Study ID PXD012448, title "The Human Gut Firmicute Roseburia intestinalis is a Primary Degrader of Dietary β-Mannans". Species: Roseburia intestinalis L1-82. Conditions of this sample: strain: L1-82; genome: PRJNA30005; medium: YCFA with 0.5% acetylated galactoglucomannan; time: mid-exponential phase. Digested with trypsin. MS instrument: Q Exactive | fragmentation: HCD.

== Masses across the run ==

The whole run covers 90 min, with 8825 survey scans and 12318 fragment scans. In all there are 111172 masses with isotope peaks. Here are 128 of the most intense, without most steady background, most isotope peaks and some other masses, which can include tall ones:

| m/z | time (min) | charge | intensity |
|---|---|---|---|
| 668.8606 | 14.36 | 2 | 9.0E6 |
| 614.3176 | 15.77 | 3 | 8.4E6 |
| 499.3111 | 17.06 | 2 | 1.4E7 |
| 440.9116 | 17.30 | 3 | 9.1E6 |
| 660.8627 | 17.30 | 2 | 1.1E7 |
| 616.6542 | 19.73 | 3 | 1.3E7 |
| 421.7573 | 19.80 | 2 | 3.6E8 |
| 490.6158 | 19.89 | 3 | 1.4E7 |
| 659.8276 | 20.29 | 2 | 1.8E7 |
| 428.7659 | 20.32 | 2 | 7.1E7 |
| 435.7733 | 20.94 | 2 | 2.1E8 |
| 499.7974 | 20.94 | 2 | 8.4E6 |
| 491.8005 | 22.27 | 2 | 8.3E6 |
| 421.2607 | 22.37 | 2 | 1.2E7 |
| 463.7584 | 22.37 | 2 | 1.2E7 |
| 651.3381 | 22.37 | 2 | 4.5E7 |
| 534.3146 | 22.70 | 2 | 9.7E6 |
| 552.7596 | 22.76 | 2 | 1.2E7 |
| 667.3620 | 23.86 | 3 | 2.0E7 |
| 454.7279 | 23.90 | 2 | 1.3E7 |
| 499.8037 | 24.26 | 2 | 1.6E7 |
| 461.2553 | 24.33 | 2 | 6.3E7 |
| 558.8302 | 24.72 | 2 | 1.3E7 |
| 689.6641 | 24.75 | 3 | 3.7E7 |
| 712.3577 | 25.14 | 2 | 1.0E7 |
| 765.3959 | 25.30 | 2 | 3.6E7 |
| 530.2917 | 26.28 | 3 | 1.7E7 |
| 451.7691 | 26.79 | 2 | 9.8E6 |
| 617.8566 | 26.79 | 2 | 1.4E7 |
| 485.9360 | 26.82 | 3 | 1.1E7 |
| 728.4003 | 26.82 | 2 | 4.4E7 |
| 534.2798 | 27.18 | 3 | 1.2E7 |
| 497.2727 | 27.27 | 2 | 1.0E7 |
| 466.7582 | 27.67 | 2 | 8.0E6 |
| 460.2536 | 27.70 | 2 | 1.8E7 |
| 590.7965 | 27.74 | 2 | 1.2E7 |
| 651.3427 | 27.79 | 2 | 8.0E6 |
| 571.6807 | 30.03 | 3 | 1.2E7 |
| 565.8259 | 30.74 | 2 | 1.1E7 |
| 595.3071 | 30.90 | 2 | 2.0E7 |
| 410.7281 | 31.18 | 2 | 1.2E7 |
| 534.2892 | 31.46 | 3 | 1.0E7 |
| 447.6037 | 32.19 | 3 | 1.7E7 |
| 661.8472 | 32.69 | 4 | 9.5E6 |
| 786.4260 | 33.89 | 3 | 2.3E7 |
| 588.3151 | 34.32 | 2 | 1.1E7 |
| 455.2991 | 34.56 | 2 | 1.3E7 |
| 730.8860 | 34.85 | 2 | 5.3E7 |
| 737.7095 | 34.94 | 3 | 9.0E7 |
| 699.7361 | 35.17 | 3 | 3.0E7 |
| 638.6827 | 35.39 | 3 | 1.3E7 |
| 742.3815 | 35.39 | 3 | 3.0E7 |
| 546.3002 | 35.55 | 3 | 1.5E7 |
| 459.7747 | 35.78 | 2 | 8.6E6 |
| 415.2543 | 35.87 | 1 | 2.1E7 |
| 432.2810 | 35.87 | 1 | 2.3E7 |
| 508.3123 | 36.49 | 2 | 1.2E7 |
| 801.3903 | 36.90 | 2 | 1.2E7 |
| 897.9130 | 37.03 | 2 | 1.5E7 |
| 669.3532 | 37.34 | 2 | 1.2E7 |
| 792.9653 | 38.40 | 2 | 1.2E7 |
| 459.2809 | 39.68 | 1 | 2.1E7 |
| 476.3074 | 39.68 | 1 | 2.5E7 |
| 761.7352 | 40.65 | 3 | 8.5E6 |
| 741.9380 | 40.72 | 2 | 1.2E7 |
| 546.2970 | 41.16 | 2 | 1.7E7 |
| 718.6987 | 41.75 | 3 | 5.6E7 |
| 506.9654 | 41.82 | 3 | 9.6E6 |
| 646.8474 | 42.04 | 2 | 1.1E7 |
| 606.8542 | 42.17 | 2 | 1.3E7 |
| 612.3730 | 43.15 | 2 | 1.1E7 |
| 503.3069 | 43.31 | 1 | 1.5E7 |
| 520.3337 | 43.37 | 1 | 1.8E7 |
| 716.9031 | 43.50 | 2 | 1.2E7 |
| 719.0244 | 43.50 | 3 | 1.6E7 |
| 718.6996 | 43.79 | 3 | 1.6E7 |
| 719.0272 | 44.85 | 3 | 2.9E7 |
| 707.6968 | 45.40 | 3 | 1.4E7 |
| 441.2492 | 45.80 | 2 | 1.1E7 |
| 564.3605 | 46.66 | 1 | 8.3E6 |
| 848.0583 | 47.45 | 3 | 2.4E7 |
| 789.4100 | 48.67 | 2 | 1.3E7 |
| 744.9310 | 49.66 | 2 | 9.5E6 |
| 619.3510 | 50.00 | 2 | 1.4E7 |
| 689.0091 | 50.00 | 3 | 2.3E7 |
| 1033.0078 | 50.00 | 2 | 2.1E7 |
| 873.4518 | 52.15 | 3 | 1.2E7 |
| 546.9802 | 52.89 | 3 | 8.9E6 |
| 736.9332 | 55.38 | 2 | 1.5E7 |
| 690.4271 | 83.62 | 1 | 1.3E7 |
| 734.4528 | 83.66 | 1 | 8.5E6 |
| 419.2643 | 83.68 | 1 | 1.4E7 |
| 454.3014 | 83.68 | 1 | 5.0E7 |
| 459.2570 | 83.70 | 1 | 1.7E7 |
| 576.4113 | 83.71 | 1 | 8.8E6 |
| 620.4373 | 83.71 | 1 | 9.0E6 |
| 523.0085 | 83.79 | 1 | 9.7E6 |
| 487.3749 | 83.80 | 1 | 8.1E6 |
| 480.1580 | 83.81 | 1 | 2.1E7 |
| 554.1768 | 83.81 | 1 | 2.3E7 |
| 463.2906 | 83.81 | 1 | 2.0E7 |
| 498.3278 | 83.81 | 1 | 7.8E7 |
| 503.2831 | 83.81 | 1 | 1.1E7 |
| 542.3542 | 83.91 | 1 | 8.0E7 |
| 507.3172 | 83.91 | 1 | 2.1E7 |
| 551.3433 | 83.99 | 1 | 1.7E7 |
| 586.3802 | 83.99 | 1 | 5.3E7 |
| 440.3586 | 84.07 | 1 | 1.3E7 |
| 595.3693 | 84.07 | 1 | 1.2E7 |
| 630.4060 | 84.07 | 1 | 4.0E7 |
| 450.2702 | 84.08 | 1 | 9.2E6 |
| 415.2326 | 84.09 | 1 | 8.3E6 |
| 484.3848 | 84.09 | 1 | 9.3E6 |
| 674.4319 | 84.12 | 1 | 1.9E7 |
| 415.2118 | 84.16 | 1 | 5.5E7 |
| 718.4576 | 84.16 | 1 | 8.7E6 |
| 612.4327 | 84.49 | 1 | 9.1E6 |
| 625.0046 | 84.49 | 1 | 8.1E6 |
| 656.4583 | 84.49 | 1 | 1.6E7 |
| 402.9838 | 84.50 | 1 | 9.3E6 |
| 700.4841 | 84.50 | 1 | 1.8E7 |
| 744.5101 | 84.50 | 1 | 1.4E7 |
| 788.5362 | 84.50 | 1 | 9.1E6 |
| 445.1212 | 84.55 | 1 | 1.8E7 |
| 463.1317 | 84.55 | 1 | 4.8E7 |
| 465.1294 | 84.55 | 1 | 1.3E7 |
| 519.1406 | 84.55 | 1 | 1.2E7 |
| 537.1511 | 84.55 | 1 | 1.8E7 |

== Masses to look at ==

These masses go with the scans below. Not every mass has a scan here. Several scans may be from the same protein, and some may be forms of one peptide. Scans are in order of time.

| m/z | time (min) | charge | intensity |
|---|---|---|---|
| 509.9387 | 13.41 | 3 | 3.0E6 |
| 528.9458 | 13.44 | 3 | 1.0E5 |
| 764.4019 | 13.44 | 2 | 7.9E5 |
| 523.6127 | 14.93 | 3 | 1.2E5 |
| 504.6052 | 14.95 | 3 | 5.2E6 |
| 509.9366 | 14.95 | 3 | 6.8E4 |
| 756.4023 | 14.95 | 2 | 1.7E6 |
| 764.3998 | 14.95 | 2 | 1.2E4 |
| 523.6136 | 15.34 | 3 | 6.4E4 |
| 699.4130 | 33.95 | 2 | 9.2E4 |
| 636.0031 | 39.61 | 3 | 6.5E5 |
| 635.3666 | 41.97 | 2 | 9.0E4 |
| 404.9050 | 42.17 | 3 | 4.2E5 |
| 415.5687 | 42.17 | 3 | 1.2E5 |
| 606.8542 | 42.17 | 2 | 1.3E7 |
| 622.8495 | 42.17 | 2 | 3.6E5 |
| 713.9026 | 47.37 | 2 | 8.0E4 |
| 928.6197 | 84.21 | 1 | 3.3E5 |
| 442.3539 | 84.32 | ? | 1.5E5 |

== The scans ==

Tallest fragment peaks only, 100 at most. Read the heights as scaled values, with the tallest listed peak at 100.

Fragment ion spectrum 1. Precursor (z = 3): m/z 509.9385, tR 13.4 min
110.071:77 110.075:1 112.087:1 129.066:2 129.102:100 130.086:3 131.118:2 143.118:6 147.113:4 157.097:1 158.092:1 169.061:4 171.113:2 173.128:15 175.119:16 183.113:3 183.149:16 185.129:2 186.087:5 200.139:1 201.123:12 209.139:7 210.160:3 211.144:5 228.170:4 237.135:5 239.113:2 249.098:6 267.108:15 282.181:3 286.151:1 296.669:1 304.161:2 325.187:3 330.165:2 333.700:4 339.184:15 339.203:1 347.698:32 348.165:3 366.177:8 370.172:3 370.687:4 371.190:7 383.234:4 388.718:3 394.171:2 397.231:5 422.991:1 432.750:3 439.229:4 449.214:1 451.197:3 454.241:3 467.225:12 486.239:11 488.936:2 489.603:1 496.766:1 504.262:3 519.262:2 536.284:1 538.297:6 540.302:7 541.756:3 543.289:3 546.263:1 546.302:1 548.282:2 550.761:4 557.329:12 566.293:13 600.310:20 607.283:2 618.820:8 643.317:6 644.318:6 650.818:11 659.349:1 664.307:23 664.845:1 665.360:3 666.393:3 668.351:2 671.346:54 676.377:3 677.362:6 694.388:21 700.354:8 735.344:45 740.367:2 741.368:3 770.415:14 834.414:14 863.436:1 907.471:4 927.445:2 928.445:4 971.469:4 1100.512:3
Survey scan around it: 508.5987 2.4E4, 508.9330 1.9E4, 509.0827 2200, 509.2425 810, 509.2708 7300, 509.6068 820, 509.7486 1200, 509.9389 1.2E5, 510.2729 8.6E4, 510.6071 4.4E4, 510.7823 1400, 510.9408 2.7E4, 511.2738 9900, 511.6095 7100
Peak identities: {"y1": 175.119, "y2": 304.161, "y3": 451.197, "y5": 607.283, "y6": 664.307, "y7": 735.344, "y8": 834.414, "y9": 971.469, "y9++": 486.239, "y10": 1100.512, "y10++": 550.761, "y12++": 650.818, "y13++": 700.354, "b2": 228.170, "b5": 557.329, "b6": 694.388, "b6++": 347.698, "b7++": 397.231, "b8++": 432.750, "y1-NH3": 158.092, "y2-H2O": 286.151, "y5-CH4SO": 543.289, "y6-CH4SO": 600.310, "y7-CH4SO": 671.346, "y8-CH4SO": 770.415, "y9-CH4SO": 907.471, "y9-CH4SO++": 454.241, "y10-H2O++": 541.756, "y12-CH4SO++": 618.820, "y13-CH4SO++": 668.351, "b2-H2O": 210.160, "b2-NH3": 211.144, "b5-NH3": 540.302, "b6-H2O": 676.377, "b6-NH3": 677.362, "b6-NH3++": 339.184, "b7-NH3++": 388.718, "a6": 666.393, "precursor-NH3+++": 504.262, "int AG": 129.066, "int GV-CO": 129.102, "int VA-CO": 143.118, "int GV": 157.097, "int VA": 171.113, "int VT-CO": 173.128, "int VT-H2O": 183.113, "int AGG": 186.087, "int VT": 201.123, "int HV-CO": 209.139, "int HV": 237.135, "int EH-CO": 239.113, "int EH-H2O": 249.098, "int EH": 267.108, "int TVE": 330.165, "int VEH-H2O": 348.165, "int VEH": 366.177, "int TVEH": 467.225, "immonium H": 110.071, "immonium R-NH3": 112.087}
Proposed peptides: {"KVTVEHVAGGVM(ox)ER": "99%"}
From: Membrane-associated protease 1 (RIL182_02785, C7GEE9)

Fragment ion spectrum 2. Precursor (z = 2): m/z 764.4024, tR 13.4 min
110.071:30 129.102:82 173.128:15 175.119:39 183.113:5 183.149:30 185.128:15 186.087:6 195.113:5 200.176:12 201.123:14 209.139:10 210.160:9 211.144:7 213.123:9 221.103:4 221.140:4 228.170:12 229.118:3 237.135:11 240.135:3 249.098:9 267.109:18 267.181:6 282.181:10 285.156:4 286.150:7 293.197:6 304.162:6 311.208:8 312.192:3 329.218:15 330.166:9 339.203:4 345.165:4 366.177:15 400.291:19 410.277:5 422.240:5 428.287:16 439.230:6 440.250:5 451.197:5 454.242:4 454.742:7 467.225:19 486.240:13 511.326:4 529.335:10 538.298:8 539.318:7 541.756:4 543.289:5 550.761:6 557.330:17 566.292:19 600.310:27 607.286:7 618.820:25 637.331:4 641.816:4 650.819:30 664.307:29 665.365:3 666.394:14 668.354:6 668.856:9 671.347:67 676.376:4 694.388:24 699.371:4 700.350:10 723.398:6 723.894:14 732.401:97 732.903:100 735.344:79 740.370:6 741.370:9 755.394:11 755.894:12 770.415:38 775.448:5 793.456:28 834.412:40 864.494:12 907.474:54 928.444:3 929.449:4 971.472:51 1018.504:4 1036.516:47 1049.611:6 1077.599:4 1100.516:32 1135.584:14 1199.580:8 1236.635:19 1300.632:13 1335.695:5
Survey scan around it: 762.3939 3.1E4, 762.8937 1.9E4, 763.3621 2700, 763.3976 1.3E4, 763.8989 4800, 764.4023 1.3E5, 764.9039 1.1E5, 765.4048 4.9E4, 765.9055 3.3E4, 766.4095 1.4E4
Same neutral mass as scan 1, at another charge and at about the same time. The peaks in common include scan 1's y7, y8, y9, y9++, y10, y10++, y12++ and y13++.
Peak identities: {"y1": 175.119, "y2": 304.162, "y3": 451.197, "y5": 607.286, "y6": 664.307, "y7": 735.344, "y8": 834.412, "y9": 971.472, "y9++": 486.240, "y10": 1100.516, "y10++": 550.761, "y11": 1199.580, "y12": 1300.632, "y12++": 650.819, "y13++": 700.350, "b2": 228.170, "b3": 329.218, "b4": 428.287, "b5": 557.330, "b6": 694.388, "b7": 793.456, "b8": 864.494, "b11": 1077.599, "y2-H2O": 286.150, "y5-CH4SO": 543.289, "y6-CH4SO": 600.310, "y7-CH4SO": 671.347, "y8-CH4SO": 770.415, "y9-CH4SO": 907.474, "y9-CH4SO++": 454.242, "y10-CH4SO": 1036.516, "y10-H2O++": 541.756, "y11-CH4SO": 1135.584, "y12-CH4SO": 1236.635, "y12-CH4SO++": 618.820, "y12-H2O++": 641.816, "y13-CH4SO": 1335.695, "y13-CH4SO++": 668.354, "b2-H2O": 210.160, "b2-NH3": 211.144, "b3-H2O": 311.208, "b3-NH3": 312.192, "b4-H2O": 410.277, "b5-H2O": 539.318, "b6-H2O": 676.376, "b7-H2O": 775.448, "a2": 200.176, "a4": 400.291, "a5": 529.335, "a6": 666.394, "a11": 1049.611, "precursor-CH4SO++": 732.401, "precursor-H2O++": 755.394, "precursor-NH3++": 755.894, "int AGG": 186.087, "int VAGG": 285.156, "int TVE": 330.166, "int VEH": 366.177, "int TVEH": 467.225, "immonium H": 110.071, "y13-CH4SO++ M+1": 668.856, "precursor-CH4SO++ M+1": 732.903}
Proposed peptides: {"KVTVEHVAGGVM(ox)ER": "99%"}
From: Membrane-associated protease 1 (RIL182_02785, C7GEE9)

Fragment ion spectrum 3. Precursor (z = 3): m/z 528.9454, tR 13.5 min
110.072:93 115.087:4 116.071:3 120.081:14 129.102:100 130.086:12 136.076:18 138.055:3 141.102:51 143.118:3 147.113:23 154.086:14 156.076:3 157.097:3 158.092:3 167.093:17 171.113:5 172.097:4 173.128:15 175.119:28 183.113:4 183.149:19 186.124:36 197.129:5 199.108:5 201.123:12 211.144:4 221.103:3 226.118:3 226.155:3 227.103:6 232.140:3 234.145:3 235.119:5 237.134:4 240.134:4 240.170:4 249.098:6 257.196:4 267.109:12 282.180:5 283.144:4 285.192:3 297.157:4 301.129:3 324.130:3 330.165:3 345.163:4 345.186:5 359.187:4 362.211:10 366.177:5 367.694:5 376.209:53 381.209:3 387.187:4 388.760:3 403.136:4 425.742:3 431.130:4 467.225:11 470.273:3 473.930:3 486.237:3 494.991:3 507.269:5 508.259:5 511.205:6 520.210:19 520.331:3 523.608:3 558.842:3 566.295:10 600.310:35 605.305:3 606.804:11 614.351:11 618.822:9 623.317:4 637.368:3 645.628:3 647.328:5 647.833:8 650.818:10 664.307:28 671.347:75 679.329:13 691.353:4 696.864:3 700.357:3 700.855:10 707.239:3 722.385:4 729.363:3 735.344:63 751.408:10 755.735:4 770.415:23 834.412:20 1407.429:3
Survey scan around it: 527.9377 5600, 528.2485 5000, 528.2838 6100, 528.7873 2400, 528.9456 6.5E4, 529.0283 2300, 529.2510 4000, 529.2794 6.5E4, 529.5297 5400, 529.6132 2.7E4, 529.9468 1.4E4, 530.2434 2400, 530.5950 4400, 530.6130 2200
Against scan 1, this peptide measures about 57.02 Da heavier. Shared peaks include that scan's y1, y6, y7, y8, y9++, y12++ and y13++. Shifted by that mass, divided by the ion's charge: scan 1's b2 to 285.192, b5 to 614.351, b6 to 751.408, b6++ to 376.209, b7++ to 425.742.
Peak identities: {"y1": 175.119, "y6": 664.307, "y7": 735.344, "y8": 834.412, "y9++": 486.237, "y12++": 650.818, "y13++": 700.357, "b2": 285.192, "b5": 614.351, "b6": 751.408, "b6++": 376.209, "b7++": 425.742, "y1-NH3": 158.092, "y6-CH4SO": 600.310, "y7-CH4SO": 671.347, "y8-CH4SO": 770.415, "y12-CH4SO++": 618.822, "y13-H2O++": 691.353, "b6-NH3++": 367.694, "a2": 257.196, "int TVE": 330.165, "int VEH": 366.177, "int TVEH": 467.225, "immonium H": 110.072}
Proposed peptides: {"K(cam)VTVEHVAGGVM(ox)ER": "80%"}
From: Membrane-associated protease 1 (RIL182_02785, C7GEE9), if the peptide is right

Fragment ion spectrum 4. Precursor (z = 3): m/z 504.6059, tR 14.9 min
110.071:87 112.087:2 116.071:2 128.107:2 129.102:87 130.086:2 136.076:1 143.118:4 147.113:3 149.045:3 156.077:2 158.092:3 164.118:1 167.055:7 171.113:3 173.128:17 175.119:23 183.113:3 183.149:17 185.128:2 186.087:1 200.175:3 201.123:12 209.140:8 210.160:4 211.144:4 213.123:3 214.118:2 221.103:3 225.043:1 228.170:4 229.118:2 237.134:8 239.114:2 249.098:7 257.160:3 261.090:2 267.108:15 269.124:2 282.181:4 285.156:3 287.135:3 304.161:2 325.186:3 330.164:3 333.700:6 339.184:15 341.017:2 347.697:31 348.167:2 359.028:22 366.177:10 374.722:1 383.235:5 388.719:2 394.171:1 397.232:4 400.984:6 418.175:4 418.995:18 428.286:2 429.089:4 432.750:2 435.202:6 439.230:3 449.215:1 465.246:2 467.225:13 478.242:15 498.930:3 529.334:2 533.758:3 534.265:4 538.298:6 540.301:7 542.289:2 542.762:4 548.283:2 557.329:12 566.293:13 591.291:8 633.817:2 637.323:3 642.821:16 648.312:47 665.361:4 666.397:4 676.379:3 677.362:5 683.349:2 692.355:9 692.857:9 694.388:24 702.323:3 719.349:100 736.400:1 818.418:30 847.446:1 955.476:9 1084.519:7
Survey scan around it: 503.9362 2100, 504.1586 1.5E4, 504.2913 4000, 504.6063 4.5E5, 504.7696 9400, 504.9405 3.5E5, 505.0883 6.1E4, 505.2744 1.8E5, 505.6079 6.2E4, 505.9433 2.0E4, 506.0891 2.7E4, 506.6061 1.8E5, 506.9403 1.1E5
Compared with scan 2, the neutral mass is about 15.99 Da lighter. The peaks in common include scan 2's b2, b4, b5, b6, y1 and y2. Shifted by that mass: that scan's y3 to 435.202, y5 to 591.291, y6 to 648.312, y7 to 719.349, y8 to 818.418.
Peak identities: {"y1": 175.119, "y2": 304.161, "y3": 435.202, "y4": 534.265, "y5": 591.291, "y6": 648.312, "y7": 719.349, "y8": 818.418, "y9": 955.476, "y9++": 478.242, "y10": 1084.519, "y10++": 542.762, "y12++": 642.821, "y13++": 692.355, "b2": 228.170, "b4": 428.286, "b5": 557.329, "b6": 694.388, "b6++": 347.697, "b7++": 397.232, "b8++": 432.750, "y1-NH3": 158.092, "y2-NH3": 287.135, "y3-NH3": 418.175, "y7-NH3": 702.323, "y10-H2O++": 533.758, "y12-H2O++": 633.817, "y13-H2O++": 683.349, "b2-H2O": 210.160, "b2-NH3": 211.144, "b5-NH3": 540.301, "b6-H2O": 676.379, "b6-NH3": 677.362, "b6-NH3++": 339.184, "b7-NH3++": 388.719, "a2": 200.175, "a5": 529.334, "a6": 666.397, "precursor-NH3+++": 498.930, "int VA-CO": 143.118, "int VA": 171.113, "int VT-CO": 173.128, "int VT-H2O": 183.113, "int AGG": 186.087, "int VT": 201.123, "int HV-CO": 209.140, "int GGV": 214.118, "int VE": 229.118, "int HV": 237.134, "int EH-CO": 239.114, "int EH-H2O": 249.098, "int ME": 261.090, "int EH": 267.108, "int VAGG": 285.156, "int TVE": 330.164, "int VEH-H2O": 348.167, "int VEH": 366.177, "int VEHV": 465.246, "int TVEH": 467.225, "immonium H": 110.071, "immonium R-NH3": 112.087, "y13++ M+1": 692.857}
Proposed peptides: {"KVTVEHVAGGVMER": "99%"}
From: Membrane-associated protease 1 (RIL182_02785, C7GEE9)

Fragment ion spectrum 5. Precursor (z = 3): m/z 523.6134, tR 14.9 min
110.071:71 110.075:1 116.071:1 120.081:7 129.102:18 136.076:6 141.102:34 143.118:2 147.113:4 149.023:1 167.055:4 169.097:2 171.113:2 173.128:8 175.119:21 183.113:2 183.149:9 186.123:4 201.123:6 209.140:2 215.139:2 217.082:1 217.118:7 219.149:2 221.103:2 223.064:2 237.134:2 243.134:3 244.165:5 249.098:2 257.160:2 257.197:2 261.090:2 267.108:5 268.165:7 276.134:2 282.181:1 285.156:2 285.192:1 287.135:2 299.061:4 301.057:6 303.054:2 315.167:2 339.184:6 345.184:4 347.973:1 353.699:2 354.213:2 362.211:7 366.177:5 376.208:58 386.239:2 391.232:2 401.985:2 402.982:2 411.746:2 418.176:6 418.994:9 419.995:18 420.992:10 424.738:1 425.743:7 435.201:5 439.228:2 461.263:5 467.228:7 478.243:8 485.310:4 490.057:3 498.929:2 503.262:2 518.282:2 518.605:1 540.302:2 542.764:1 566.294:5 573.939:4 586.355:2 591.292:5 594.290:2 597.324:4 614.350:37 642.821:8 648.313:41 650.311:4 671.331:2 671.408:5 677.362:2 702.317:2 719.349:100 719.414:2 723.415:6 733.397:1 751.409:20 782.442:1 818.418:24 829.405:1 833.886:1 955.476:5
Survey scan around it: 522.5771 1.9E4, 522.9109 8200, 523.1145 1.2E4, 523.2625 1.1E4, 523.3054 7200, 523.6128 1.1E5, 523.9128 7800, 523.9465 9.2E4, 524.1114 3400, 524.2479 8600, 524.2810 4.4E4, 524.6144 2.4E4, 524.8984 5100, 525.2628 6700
Relative to scan 4, this peptide measures about 57.02 Da heavier. Recurring here: scan 4's y5, y6, y7, y8, y9, y9++, y10++ and y12++. Shifted by that mass, divided by the ion's charge: that scan's b2 to 285.192, b4 to 485.310, b5 to 614.350, b6 to 751.409, b6++ to 376.208.
Peak identities: {"y1": 175.119, "y3": 435.201, "y5": 591.292, "y6": 648.313, "y7": 719.349, "y8": 818.418, "y9": 955.476, "y9++": 478.243, "y10++": 542.764, "y12++": 642.821, "b2": 285.192, "b3": 386.239, "b4": 485.310, "b5": 614.350, "b6": 751.409, "b6++": 376.208, "b7++": 425.743, "b8++": 461.263, "b10++": 518.282, "y2-NH3": 287.135, "y3-NH3": 418.176, "y7-NH3": 702.317, "b2-NH3": 268.165, "b5-NH3": 597.324, "b6-H2O": 733.397, "a2": 257.197, "a5": 586.355, "a6": 723.415, "int VA-CO": 143.118, "int VA": 171.113, "int VT-CO": 173.128, "int VT-H2O": 183.113, "int VT": 201.123, "int HV-CO": 209.140, "int HV": 237.134, "int EH-H2O": 249.098, "int ME": 261.090, "int EH": 267.108, "int VAGG": 285.156, "int VEH": 366.177, "int TVEH": 467.228, "immonium H": 110.071}
Proposed peptides: {"K(cam)VTVEHVAGGVMER": "60%", "(cam)-KVTVEHVAGGVMER": "25%"}
From: Membrane-associated protease 1 (RIL182_02785, C7GEE9)

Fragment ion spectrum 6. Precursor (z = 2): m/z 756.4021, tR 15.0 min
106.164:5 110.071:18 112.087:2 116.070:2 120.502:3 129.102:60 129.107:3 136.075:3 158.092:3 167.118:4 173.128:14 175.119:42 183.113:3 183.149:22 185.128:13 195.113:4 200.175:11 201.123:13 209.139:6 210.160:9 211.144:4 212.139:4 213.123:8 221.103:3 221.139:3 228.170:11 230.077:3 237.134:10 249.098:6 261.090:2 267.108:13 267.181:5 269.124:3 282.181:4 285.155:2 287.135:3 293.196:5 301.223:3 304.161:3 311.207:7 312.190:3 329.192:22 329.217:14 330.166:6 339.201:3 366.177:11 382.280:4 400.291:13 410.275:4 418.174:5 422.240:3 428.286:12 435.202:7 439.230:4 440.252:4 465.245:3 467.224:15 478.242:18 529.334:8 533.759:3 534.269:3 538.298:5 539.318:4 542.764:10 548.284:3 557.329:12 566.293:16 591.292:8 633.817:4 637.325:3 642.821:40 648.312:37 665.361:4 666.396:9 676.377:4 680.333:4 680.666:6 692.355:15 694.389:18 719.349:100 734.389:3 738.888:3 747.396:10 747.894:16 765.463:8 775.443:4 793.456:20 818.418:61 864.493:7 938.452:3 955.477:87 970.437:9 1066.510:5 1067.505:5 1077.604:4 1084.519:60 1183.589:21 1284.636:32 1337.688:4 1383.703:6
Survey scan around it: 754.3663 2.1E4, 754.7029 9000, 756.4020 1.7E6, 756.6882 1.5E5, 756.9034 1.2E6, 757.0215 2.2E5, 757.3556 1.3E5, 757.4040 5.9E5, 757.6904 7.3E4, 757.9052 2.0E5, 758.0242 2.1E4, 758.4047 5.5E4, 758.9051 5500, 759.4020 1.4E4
The same neutral mass as scan 4, in a different charge state and at about the same time. The peaks in common include scan 4's y7, y8, y9, y9++, y10, y10++, y12++ and y13++.
Peak identities: {"y1": 175.119, "y2": 304.161, "y3": 435.202, "y4": 534.269, "y5": 591.292, "y6": 648.312, "y7": 719.349, "y8": 818.418, "y9": 955.477, "y9++": 478.242, "y10": 1084.519, "y10++": 542.764, "y11": 1183.589, "y12": 1284.636, "y12++": 642.821, "y13": 1383.703, "y13++": 692.355, "b2": 228.170, "b3": 329.217, "b4": 428.286, "b5": 557.329, "b6": 694.389, "b7": 793.456, "b8": 864.493, "b11": 1077.604, "b13": 1337.688, "y1-NH3": 158.092, "y2-NH3": 287.135, "y3-NH3": 418.174, "y9-NH3": 938.452, "y10-H2O": 1066.510, "y10-H2O++": 533.759, "y12-H2O++": 633.817, "b2-H2O": 210.160, "b2-NH3": 211.144, "b3-H2O": 311.207, "b3-NH3": 312.190, "b4-H2O": 410.275, "b5-H2O": 539.318, "b6-H2O": 676.377, "b7-H2O": 775.443, "a2": 200.175, "a3": 301.223, "a4": 400.291, "a5": 529.334, "a6": 666.396, "a7": 765.463, "precursor-H2O++": 747.396, "precursor-NH3++": 747.894, "int VT-CO": 173.128, "int VT-H2O": 183.113, "int VT": 201.123, "int HV-CO": 209.139, "int HV": 237.134, "int EH-H2O": 249.098, "int ME": 261.090, "int EH": 267.108, "int VAGG": 285.155, "int TVE": 330.166, "int VEH": 366.177, "int VEHV": 465.245, "int TVEH": 467.224, "immonium H": 110.071, "immonium R-NH3": 112.087, "y10-H2O M+1": 1067.505}
Proposed peptides: {"KVTVEHVAGGVMER": "99%"}
From: Membrane-associated protease 1 (RIL182_02785, C7GEE9)

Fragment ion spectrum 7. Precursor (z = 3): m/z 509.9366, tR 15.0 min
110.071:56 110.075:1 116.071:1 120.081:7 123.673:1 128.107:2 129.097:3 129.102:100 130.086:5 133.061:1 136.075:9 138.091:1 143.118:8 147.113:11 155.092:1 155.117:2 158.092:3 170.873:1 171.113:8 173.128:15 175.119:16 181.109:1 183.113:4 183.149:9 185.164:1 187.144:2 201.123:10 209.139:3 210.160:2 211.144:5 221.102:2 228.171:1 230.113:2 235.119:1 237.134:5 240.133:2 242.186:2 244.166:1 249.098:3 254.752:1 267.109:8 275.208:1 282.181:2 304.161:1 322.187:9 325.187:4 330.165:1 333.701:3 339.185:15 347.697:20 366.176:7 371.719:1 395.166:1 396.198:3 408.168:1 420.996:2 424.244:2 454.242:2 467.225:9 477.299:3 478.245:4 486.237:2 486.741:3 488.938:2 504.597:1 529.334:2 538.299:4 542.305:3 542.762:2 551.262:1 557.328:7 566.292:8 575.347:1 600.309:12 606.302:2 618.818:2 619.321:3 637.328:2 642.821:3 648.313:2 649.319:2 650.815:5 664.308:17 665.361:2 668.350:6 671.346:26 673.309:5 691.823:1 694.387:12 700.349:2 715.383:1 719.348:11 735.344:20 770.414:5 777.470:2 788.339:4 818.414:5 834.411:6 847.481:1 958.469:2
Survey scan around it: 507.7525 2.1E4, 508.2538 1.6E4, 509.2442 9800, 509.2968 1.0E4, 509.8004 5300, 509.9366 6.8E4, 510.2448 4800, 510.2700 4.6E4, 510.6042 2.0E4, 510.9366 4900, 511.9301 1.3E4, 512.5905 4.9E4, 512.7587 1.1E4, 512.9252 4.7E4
The same neutral mass as scan 2, in a different charge state, but 2 min later. Shared peaks include scan 2's y1, y2, y6, y7, y8, y9++, y12++ and y13++.
Peak identities: {"y1": 175.119, "y2": 304.161, "y6": 664.308, "y7": 735.344, "y8": 834.411, "y9++": 486.237, "y12++": 650.815, "y13++": 700.349, "b2": 228.171, "b5": 557.328, "b6": 694.387, "b6++": 347.697, "y1-NH3": 158.092, "y6-CH4SO": 600.309, "y7-CH4SO": 671.346, "y8-CH4SO": 770.414, "y9-CH4SO++": 454.242, "y12-CH4SO++": 618.818, "y13-CH4SO++": 668.350, "b2-H2O": 210.160, "b2-NH3": 211.144, "b6-NH3++": 339.185, "a5": 529.334, "int TVE": 330.165, "int VEH": 366.176, "int TVEH": 467.225, "immonium H": 110.071, "y9++ M+1": 486.741, "y12-CH4SO++ M+1": 619.321}
Proposed peptides: {"KVTVEHVAGGVM(ox)ER": "99%"}
From: Membrane-associated protease 1 (RIL182_02785, C7GEE9)

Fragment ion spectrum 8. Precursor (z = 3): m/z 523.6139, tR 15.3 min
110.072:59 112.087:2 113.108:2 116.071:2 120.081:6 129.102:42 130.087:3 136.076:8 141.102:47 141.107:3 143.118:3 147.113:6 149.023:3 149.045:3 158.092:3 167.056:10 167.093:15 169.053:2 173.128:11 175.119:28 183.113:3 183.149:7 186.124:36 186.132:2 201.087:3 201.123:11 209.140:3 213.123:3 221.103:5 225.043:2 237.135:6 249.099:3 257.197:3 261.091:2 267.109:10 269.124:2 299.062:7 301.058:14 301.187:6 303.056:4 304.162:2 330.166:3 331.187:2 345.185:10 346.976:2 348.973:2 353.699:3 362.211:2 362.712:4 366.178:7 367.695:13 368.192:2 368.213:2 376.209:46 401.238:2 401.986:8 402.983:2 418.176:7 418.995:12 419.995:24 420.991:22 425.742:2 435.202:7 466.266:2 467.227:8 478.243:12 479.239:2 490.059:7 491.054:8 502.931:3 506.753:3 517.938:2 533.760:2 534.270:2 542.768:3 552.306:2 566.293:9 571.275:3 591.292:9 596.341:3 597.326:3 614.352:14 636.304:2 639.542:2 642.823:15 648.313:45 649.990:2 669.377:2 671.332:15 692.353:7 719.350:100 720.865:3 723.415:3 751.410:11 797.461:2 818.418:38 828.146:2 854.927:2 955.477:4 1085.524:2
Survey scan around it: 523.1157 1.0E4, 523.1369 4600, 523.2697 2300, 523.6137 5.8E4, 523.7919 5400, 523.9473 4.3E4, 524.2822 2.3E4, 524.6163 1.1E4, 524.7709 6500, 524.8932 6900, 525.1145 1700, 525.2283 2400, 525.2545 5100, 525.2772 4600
Relative to scan 4, this peptide measures about 57.02 Da heavier. Recurring here: scan 4's y6, y7, y8, y9, y9++, y10++, y12++ and y13++. Moved by the same mass, divided by the ion's charge: that scan's b5 to 614.352, b6 to 751.410, b6++ to 376.209, b7++ to 425.742.
Peak identities: {"y1": 175.119, "y2": 304.162, "y3": 435.202, "y4": 534.270, "y5": 591.292, "y6": 648.313, "y7": 719.350, "y8": 818.418, "y9": 955.477, "y9++": 478.243, "y10++": 542.768, "y12++": 642.823, "y13++": 692.353, "b5": 614.352, "b6": 751.410, "b6++": 376.209, "b7++": 425.742, "y1-NH3": 158.092, "y3-NH3": 418.176, "y10-H2O++": 533.760, "b5-H2O": 596.341, "b5-NH3": 597.326, "b6-NH3++": 367.695, "a2": 257.197, "a6": 723.415, "precursor-NH3+++": 517.938, "int VT-CO": 173.128, "int VT-H2O": 183.113, "int VT": 201.123, "int HV-CO": 209.140, "int HV": 237.135, "int EH-H2O": 249.099, "int ME": 261.091, "int EH": 267.109, "int TVE": 330.166, "int VEH": 366.178, "int TVEH": 467.227, "immonium H": 110.072, "immonium R-NH3": 112.087}
Proposed peptides: {"K(cam)VTVEHVAGGVMER": "55%", "KVTVE(cam)HVAGGVMER": "20%", "(cam)-KVTVEHVAGGVMER": "5%"}
From: Membrane-associated protease 1 (RIL182_02785, C7GEE9)

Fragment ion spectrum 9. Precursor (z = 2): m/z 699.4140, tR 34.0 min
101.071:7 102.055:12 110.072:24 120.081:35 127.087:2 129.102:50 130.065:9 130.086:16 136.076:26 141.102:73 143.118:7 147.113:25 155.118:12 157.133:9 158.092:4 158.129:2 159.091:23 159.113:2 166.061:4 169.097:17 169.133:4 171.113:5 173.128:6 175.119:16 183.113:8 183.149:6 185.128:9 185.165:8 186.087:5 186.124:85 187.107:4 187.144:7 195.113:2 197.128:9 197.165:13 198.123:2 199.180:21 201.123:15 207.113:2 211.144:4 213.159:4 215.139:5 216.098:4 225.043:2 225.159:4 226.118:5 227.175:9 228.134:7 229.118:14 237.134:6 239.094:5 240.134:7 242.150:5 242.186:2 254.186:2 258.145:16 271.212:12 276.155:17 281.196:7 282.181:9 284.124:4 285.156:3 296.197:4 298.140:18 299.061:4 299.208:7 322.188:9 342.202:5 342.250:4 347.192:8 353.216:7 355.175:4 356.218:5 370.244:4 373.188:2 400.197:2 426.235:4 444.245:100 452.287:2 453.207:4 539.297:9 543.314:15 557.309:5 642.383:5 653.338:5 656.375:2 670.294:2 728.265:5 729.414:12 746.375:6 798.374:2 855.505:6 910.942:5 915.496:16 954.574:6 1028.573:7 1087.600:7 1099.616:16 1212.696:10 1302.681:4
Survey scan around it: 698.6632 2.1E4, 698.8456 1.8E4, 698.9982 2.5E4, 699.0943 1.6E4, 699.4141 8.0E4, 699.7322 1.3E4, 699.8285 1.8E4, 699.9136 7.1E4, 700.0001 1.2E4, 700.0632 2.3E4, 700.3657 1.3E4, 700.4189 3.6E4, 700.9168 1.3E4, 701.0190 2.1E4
Peak identities: {"y1": 147.113, "y2": 276.155, "y3": 347.192, "y4": 444.245, "y5": 543.314, "y6": 642.383, "y7": 729.414, "y8": 915.496, "y9": 1028.573, "y10": 1099.616, "y11": 1212.696, "b1": 186.124, "b2": 299.208, "b3": 370.244, "b7": 855.505, "b8": 954.574, "y1-H2O": 129.102, "y1-NH3": 130.086, "y2-H2O": 258.145, "y4-H2O": 426.235, "b2-H2O": 281.196, "b2-NH3": 282.181, "b3-NH3": 353.216, "a1": 158.129, "a2": 271.212, "a3": 342.250, "int PA-CO": 141.102, "int LA-CO": 157.133, "int SV-CO": 159.113, "int PA": 169.097, "int VP-CO": 169.133, "int LA": 185.128, "int SV": 187.107, "int VP": 197.128, "int VVP": 296.197, "int PAE": 298.140, "int WSV-H2O": 355.175, "int WSV": 373.188, "immonium E": 102.055, "immonium W": 159.091}
Proposed peptides: {"(cam)-KLALWSVVPAEK": "60%", "K(cam)LALWSVVPAEK": "30%"}
From: Membrane-associated protease 1 (RIL182_02785, C7GEE9)

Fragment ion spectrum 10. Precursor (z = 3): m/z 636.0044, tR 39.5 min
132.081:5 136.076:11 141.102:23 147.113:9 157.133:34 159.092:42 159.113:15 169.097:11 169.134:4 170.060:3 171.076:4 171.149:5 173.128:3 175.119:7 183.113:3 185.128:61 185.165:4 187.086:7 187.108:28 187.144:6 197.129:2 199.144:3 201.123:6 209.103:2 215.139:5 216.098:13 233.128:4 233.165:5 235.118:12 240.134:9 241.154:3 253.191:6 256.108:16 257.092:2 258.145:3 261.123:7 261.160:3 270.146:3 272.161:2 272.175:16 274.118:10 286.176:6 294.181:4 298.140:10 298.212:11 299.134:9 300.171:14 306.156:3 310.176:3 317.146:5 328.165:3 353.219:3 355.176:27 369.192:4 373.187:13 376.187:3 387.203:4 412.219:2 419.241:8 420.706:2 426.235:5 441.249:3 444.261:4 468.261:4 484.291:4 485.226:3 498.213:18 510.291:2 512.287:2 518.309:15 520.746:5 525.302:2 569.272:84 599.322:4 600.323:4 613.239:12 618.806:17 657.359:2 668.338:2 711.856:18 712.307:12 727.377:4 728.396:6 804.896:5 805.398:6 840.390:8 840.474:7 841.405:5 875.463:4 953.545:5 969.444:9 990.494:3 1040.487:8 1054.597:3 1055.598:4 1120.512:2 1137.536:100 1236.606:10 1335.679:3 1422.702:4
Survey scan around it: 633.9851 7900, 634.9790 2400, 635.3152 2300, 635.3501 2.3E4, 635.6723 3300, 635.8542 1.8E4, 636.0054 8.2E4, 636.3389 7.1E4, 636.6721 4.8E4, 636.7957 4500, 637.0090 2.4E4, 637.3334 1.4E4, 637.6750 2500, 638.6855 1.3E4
Peak identities: {"y1": 175.119, "y3": 498.213, "y4": 613.239, "y5": 712.307, "y6++": 420.706, "y7": 969.444, "y7++": 485.226, "y8": 1040.487, "y8++": 520.746, "y9": 1137.536, "y9++": 569.272, "y10": 1236.606, "y10++": 618.806, "y11": 1335.679, "y11++": 668.338, "y12": 1422.702, "y12++": 711.856, "y13++": 804.896, "b2": 185.128, "b3": 298.212, "b4": 484.291, "y9-NH3": 1120.512, "a2": 157.133, "int PA-CO": 141.102, "int SV-CO": 159.113, "int PA": 169.097, "int VP-CO": 169.134, "int VV-CO": 171.149, "int SV": 187.108, "int VP": 197.129, "int VV": 199.144, "int EK-H2O": 240.134, "int WS-H2O": 256.108, "int EK": 258.145, "int LW-CO": 272.175, "int WS": 274.118, "int SVV": 286.176, "int PAE": 298.140, "int LW": 300.171, "int WSV-H2O": 355.176, "int LWS-H2O": 369.192, "int WSV": 373.187, "int LWS": 387.203, "int PAEK": 426.235, "int PAEKV": 525.302, "immonium Y": 136.076, "immonium W": 159.092, "y13++ M+1": 805.398}
Proposed peptides: {"LALWSVVPAEKVDC(cam)YR": "99%"}
From: Membrane-associated protease 1 (RIL182_02785, C7GEE9)
Likely also present: TNTILQSAFFK/2 at m/z 635.35, with y1 147.113, b2 216.098, y2 294.181, b3 317.146, y3 441.249, y4 512.287, y5 599.322, y6 727.377, y8 953.545, y9 1054.597

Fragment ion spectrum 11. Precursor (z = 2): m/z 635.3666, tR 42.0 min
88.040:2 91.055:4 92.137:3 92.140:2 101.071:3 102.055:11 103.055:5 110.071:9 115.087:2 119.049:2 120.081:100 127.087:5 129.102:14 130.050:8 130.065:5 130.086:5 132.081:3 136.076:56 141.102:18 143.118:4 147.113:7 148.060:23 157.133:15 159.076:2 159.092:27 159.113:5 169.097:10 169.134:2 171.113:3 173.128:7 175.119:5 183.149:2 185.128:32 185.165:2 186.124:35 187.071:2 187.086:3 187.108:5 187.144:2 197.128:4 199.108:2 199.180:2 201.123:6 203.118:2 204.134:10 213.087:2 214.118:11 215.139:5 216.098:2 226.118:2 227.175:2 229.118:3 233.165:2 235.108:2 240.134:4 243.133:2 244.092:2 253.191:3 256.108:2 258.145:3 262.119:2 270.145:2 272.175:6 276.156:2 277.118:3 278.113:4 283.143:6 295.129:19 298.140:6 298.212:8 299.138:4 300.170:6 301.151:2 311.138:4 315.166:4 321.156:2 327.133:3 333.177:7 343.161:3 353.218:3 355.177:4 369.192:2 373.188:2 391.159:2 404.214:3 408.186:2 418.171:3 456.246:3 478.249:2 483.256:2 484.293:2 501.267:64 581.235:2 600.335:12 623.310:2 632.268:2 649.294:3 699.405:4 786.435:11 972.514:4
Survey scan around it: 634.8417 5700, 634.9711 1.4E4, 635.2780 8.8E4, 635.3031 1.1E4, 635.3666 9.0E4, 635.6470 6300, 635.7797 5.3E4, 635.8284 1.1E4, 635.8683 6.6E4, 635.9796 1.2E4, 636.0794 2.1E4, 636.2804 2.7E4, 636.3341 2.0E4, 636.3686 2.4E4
Peak identities: {"y1": 147.113, "y2": 333.177, "y3": 404.214, "y4": 501.267, "y5": 600.335, "y6": 699.405, "y7": 786.435, "y8": 972.514, "b2": 185.128, "b3": 298.212, "b4": 484.293, "y1-H2O": 129.102, "y1-NH3": 130.086, "y2-H2O": 315.166, "y4-H2O": 483.256, "y8-NH3++": 478.249, "a2": 157.133, "int WSV-H2O": 355.177, "int WSV": 373.188, "immonium W": 159.092}
Proposed peptides: {"LALWSVVPAE(cam)K": "40%", "LALWSVVPAEK(cam)": "30%"}
From: Membrane-associated protease 1 (RIL182_02785, C7GEE9), if the peptide is right

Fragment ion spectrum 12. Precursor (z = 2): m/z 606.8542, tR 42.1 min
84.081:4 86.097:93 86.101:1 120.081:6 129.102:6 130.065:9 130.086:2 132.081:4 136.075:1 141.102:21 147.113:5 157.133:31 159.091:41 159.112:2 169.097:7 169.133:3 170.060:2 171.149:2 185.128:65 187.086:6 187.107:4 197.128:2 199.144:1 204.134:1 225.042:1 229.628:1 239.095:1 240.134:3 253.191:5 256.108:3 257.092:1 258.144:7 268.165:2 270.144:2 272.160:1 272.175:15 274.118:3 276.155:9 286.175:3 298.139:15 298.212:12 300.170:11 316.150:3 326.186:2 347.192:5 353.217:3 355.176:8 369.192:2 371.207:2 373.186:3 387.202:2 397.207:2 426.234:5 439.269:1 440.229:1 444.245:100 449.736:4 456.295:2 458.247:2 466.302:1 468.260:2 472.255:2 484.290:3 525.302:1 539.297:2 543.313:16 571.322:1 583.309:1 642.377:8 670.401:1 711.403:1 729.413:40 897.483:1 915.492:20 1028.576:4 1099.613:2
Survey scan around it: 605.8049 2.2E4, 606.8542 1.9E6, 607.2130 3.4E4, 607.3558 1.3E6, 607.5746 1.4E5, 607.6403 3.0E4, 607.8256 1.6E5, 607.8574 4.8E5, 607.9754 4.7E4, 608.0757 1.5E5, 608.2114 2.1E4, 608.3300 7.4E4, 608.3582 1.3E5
Against scan 10, the neutral mass is about 693.30 Da lighter. Recurring here: that scan's b2, b3 and b4. Moved by the same mass, divided by the ion's charge: scan 10's y7 to 276.155 (y2 here), y8 to 347.192 (y3 here), y9 to 444.245 (y4 here), y10 to 543.313 (y5 here), y10++ to 272.160 (y5++ here).
Peak identities: {"y1": 147.113, "y2": 276.155, "y3": 347.192, "y4": 444.245, "y5": 543.313, "y5++": 272.160, "y6": 642.377, "y7": 729.413, "y8": 915.492, "y8++": 458.247, "y9": 1028.576, "y10": 1099.613, "b2": 185.128, "b3": 298.212, "b4": 484.290, "b5": 571.322, "y1-H2O": 129.102, "y1-NH3": 130.086, "y2-H2O": 258.144, "y4-H2O": 426.234, "y5-H2O": 525.302, "y7-H2O": 711.403, "y8-H2O": 897.483, "y8-NH3++": 449.736, "a2": 157.133, "a4": 456.295, "int PA-CO": 141.102, "int SV-CO": 159.112, "int PA": 169.097, "int VP-CO": 169.133, "int VV-CO": 171.149, "int SV": 187.107, "int VP": 197.128, "int VV": 199.144, "int WS-H2O": 256.108, "int VPA": 268.165, "int LW-CO": 272.175, "int WS": 274.118, "int SVV": 286.175, "int PAE": 298.139, "int LW": 300.170, "int WSV-H2O": 355.176, "int LWS-H2O": 369.192, "int ALW": 371.207, "int WSV": 373.186, "int LWS": 387.202, "int VPAE": 397.207, "int WSVV": 472.255, "immonium K-NH3": 84.081, "immonium L/I": 86.097, "immonium W": 159.091}
Proposed peptides: {"LALWSVVPAEK": "99%"}
From: Membrane-associated protease 1 (RIL182_02785, C7GEE9)

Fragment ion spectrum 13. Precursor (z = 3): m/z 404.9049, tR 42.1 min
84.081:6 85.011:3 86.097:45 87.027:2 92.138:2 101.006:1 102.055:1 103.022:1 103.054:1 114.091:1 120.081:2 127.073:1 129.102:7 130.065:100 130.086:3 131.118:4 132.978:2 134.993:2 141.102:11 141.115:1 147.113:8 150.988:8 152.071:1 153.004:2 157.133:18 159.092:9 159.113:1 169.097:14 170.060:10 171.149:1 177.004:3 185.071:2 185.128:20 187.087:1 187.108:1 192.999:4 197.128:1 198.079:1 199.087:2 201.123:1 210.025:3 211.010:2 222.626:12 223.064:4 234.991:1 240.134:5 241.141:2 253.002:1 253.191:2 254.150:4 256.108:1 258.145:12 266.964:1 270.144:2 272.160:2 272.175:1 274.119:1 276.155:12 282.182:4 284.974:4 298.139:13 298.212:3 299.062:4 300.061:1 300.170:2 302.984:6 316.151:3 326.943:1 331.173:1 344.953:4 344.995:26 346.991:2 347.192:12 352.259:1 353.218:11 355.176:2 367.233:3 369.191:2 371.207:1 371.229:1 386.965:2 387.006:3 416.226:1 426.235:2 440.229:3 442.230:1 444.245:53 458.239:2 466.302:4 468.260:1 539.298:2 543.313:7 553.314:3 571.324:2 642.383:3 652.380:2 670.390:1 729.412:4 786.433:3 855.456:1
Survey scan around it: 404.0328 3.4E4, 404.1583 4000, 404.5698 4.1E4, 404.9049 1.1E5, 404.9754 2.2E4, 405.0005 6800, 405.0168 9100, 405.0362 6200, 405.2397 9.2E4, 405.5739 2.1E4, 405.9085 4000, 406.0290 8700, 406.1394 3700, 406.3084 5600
Same neutral mass as scan 12, in a different charge state and at about the same time. Recurring here: scan 12's y1, y2, y3, y4, y5, y5++, y6 and y7.
Peak identities: {"y1": 147.113, "y2": 276.155, "y3": 347.192, "y4": 444.245, "y4++": 222.626, "y5": 543.313, "y5++": 272.160, "y6": 642.383, "y7": 729.412, "b2": 185.128, "b3": 298.212, "b5": 571.324, "b6": 670.390, "y1-H2O": 129.102, "y1-NH3": 130.086, "y2-H2O": 258.145, "y4-H2O": 426.235, "b5-H2O": 553.314, "b6-H2O": 652.380, "a2": 157.133, "int PAE": 298.139, "int VVPA": 367.233, "int ALW": 371.207, "int ALWS": 458.239, "immonium K-NH3": 84.081, "immonium L/I": 86.097, "immonium E": 102.055, "immonium W": 159.092}
Proposed peptides: {"LALWSVVPAEK": "99%"}
From: Membrane-associated protease 1 (RIL182_02785, C7GEE9)

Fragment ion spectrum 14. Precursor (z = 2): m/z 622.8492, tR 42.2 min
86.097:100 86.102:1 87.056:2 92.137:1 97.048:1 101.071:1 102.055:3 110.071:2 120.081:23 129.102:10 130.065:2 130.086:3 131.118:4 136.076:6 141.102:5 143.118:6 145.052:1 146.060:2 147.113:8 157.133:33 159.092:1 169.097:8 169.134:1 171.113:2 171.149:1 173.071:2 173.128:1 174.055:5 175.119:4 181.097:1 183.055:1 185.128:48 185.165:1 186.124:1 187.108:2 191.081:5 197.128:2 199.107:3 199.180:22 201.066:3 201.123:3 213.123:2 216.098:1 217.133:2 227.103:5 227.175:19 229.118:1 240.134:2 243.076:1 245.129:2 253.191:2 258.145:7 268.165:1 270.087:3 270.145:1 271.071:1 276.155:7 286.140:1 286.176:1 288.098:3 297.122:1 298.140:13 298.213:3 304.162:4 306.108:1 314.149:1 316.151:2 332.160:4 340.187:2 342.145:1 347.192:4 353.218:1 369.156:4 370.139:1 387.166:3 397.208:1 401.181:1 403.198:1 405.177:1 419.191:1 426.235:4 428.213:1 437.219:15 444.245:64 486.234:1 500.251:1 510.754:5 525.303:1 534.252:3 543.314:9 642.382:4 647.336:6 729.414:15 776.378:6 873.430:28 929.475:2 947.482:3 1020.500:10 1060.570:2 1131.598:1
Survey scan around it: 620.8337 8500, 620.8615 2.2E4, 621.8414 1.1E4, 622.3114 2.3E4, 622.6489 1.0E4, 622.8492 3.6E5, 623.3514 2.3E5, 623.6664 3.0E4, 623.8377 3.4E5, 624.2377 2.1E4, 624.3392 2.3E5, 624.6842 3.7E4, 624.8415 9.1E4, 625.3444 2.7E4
Relative to scan 12, the neutral mass is about 31.99 Da heavier. The peaks in common include that scan's b3, y1, y2, y3, y4, y5, y6 and y7. Moved by the same mass: scan 12's y8 to 947.482, y9 to 1060.570, y10 to 1131.598.
Peak identities: {"y1": 147.113, "y2": 276.155, "y3": 347.192, "y4": 444.245, "y5": 543.314, "y6": 642.382, "y7": 729.414, "y8": 947.482, "y9": 1060.570, "y10": 1131.598, "b2": 185.128, "b3": 298.213, "y1-H2O": 129.102, "y1-NH3": 130.086, "y2-H2O": 258.145, "y4-H2O": 426.235, "y5-H2O": 525.303, "y8-H2O": 929.475, "a2": 157.133, "int PA-CO": 141.102, "int PA": 169.097, "int VP-CO": 169.134, "int SV": 187.108, "int VP": 197.128, "int VPA": 268.165, "int SVV": 286.176, "int W(diox)S-H2O": 288.098, "int PAE": 298.140, "int W(diox)S": 306.108, "int LW(diox)": 332.160, "int W(diox)SV-H2O": 387.166, "int VPAE": 397.208, "int LW(diox)S-H2O": 401.181, "int ALW(diox)": 403.198, "int W(diox)SV": 405.177, "int LW(diox)S": 419.191, "immonium L/I": 86.097, "immonium E": 102.055, "immonium W": 159.092}
Proposed peptides: {"LALW(diox)SVVPAEK": "90%"}
From: Membrane-associated protease 1 (RIL182_02785, C7GEE9)

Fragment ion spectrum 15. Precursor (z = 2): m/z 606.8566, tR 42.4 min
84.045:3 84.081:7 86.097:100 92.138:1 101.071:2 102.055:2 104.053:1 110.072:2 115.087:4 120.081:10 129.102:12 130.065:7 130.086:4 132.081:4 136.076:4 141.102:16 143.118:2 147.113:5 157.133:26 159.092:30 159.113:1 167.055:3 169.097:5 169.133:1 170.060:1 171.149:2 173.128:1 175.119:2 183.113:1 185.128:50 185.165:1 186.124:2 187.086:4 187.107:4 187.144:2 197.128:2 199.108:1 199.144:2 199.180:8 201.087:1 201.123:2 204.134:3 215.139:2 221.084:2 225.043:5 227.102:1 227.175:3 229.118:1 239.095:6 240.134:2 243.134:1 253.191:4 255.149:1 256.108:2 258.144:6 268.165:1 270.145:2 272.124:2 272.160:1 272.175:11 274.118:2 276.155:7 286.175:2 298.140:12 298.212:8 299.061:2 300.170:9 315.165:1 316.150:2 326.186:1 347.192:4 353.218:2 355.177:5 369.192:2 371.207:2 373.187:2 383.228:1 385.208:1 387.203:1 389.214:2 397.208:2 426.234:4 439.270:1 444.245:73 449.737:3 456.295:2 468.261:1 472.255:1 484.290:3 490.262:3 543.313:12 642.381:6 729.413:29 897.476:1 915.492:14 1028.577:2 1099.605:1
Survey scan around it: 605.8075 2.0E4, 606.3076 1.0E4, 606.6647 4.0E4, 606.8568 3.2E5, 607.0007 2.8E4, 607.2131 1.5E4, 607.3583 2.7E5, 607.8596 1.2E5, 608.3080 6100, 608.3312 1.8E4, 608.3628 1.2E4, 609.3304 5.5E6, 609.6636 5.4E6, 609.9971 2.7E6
Same precursor as scan 12 and at about the same time. The peaks in common include scan 12's y4, y5, y5++, y6, y7, y8, y9 and y10.
Peak identities: {"y1": 147.113, "y2": 276.155, "y3": 347.192, "y4": 444.245, "y5": 543.313, "y5++": 272.160, "y6": 642.381, "y7": 729.413, "y8": 915.492, "y9": 1028.577, "y10": 1099.605, "b2": 185.128, "b3": 298.212, "b4": 484.290, "y1-H2O": 129.102, "y1-NH3": 130.086, "y2-H2O": 258.144, "y4-H2O": 426.234, "y8-H2O": 897.476, "y8-NH3++": 449.737, "a2": 157.133, "a4": 456.295, "int PA-CO": 141.102, "int SV-CO": 159.113, "int PA": 169.097, "int VP-CO": 169.133, "int VV-CO": 171.149, "int SV": 187.107, "int VP": 197.128, "int VV": 199.144, "int AE": 201.087, "int WS-H2O": 256.108, "int VPA": 268.165, "int LW-CO": 272.175, "int WS": 274.118, "int SVV": 286.175, "int PAE": 298.140, "int LW": 300.170, "int WSV-H2O": 355.177, "int LWS-H2O": 369.192, "int ALW": 371.207, "int WSV": 373.187, "int SVVP": 383.228, "int LWS": 387.203, "int VPAE": 397.208, "int WSVV": 472.255, "immonium E-H2O": 84.045, "immonium K-NH3": 84.081, "immonium L/I": 86.097, "immonium E": 102.055, "immonium W": 159.092}
Proposed peptides: {"LALWSVVPAEK": "99%"}
From: Membrane-associated protease 1 (RIL182_02785, C7GEE9)

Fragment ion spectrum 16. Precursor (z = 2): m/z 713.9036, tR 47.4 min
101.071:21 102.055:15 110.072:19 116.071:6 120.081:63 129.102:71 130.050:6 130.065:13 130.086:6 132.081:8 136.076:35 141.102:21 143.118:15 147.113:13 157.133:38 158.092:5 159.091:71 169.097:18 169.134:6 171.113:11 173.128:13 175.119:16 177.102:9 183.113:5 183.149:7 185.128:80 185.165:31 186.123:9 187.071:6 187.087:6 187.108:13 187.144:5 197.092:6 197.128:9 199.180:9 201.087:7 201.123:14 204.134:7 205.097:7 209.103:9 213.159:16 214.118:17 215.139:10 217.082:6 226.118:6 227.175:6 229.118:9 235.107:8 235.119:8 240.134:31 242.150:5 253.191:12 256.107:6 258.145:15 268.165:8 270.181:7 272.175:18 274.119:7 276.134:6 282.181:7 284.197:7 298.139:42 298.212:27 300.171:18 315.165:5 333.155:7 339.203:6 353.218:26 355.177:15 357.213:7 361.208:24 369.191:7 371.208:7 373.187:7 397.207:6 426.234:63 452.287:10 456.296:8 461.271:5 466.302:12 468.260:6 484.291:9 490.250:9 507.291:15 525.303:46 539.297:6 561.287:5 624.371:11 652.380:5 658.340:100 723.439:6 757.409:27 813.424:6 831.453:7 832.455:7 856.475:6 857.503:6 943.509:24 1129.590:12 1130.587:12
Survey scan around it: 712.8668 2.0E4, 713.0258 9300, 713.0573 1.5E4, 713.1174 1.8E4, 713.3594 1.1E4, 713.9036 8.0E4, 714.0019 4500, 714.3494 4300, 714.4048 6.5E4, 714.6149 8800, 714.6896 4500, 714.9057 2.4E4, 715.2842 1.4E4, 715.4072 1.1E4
Against scan 15, this peptide measures about 214.09 Da heavier. The peaks in common include scan 15's b2, b3 and b4. Shifted by that mass: that scan's y1 to 361.208 (y3 here), y2 to 490.250 (y4 here), y3 to 561.287 (y5 here), y4 to 658.340 (y6 here), y5 to 757.409 (y7 here).
Peak identities: {"y3": 361.208, "y4": 490.250, "y5": 561.287, "y6": 658.340, "y7": 757.409, "y8": 856.475, "y9": 943.509, "y10": 1129.590, "b2": 185.128, "b3": 298.212, "b4": 484.291, "b6-H2O": 652.380, "a2": 157.133, "a4": 456.296, "int VPA": 268.165, "int PAE": 298.139, "int EKV-H2O": 339.203, "int WSV-H2O": 355.177, "int EKV": 357.213, "int ALW": 371.208, "int WSV": 373.187, "int VPAE": 397.207, "int PAEK": 426.234, "int PAEKV": 525.303, "immonium E": 102.055, "immonium W": 159.091, "y10 M+1": 1130.587}
Proposed peptides: {"LALWSVVPAEKVD": "99%"}
From: Membrane-associated protease 1 (RIL182_02785, C7GEE9)

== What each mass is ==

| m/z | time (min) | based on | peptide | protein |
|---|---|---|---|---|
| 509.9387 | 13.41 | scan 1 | KVTVEHVAGGVM(ox)ER | Membrane-associated protease 1 (C7GEE9) |
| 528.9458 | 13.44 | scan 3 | K(cam)VTVEHVAGGVM(ox)ER (uncertain) | Membrane-associated protease 1 (C7GEE9), if the peptide is right |
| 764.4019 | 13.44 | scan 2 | KVTVEHVAGGVM(ox)ER | Membrane-associated protease 1 (C7GEE9) |
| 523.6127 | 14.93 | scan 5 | K(cam)VTVEHVAGGVMER (site uncertain) | Membrane-associated protease 1 (C7GEE9) |
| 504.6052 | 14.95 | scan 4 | KVTVEHVAGGVMER | Membrane-associated protease 1 (C7GEE9) |
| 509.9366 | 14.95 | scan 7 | KVTVEHVAGGVM(ox)ER | Membrane-associated protease 1 (C7GEE9) |
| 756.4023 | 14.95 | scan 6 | KVTVEHVAGGVMER | Membrane-associated protease 1 (C7GEE9) |
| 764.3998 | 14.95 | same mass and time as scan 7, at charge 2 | KVTVEHVAGGVM(ox)ER | Membrane-associated protease 1 (C7GEE9) |
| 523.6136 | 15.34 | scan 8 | K(cam)VTVEHVAGGVMER (site uncertain) | Membrane-associated protease 1 (C7GEE9) |
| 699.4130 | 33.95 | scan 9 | (cam)-KLALWSVVPAEK (site uncertain) | Membrane-associated protease 1 (C7GEE9) |
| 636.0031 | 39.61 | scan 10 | LALWSVVPAEKVDC(cam)YR | Membrane-associated protease 1 (C7GEE9) |
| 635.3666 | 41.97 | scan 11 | LALWSVVPAE(cam)K (only a guess) | Membrane-associated protease 1 (C7GEE9), if the peptide is right |
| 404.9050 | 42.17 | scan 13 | LALWSVVPAEK | Membrane-associated protease 1 (C7GEE9) |
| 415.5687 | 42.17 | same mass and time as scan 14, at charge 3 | LALW(diox)SVVPAEK | Membrane-associated protease 1 (C7GEE9) |
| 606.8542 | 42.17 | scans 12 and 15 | LALWSVVPAEK | Membrane-associated protease 1 (C7GEE9) |
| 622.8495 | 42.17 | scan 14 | LALW(diox)SVVPAEK | Membrane-associated protease 1 (C7GEE9) |
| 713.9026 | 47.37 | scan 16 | LALWSVVPAEKVD | Membrane-associated protease 1 (C7GEE9) |
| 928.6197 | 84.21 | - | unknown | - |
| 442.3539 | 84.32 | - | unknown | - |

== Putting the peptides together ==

- Scans 1, 2, 4, 5, 6, 7, 8, 9, 10, 12, 13, 14, 15 and 16: 5 peptides of Membrane-associated protease 1 (RIL182_02785, C7GEE9). These scans cover residues 64-94 of its 141 residues. Scans 3 and 11 may belong here too.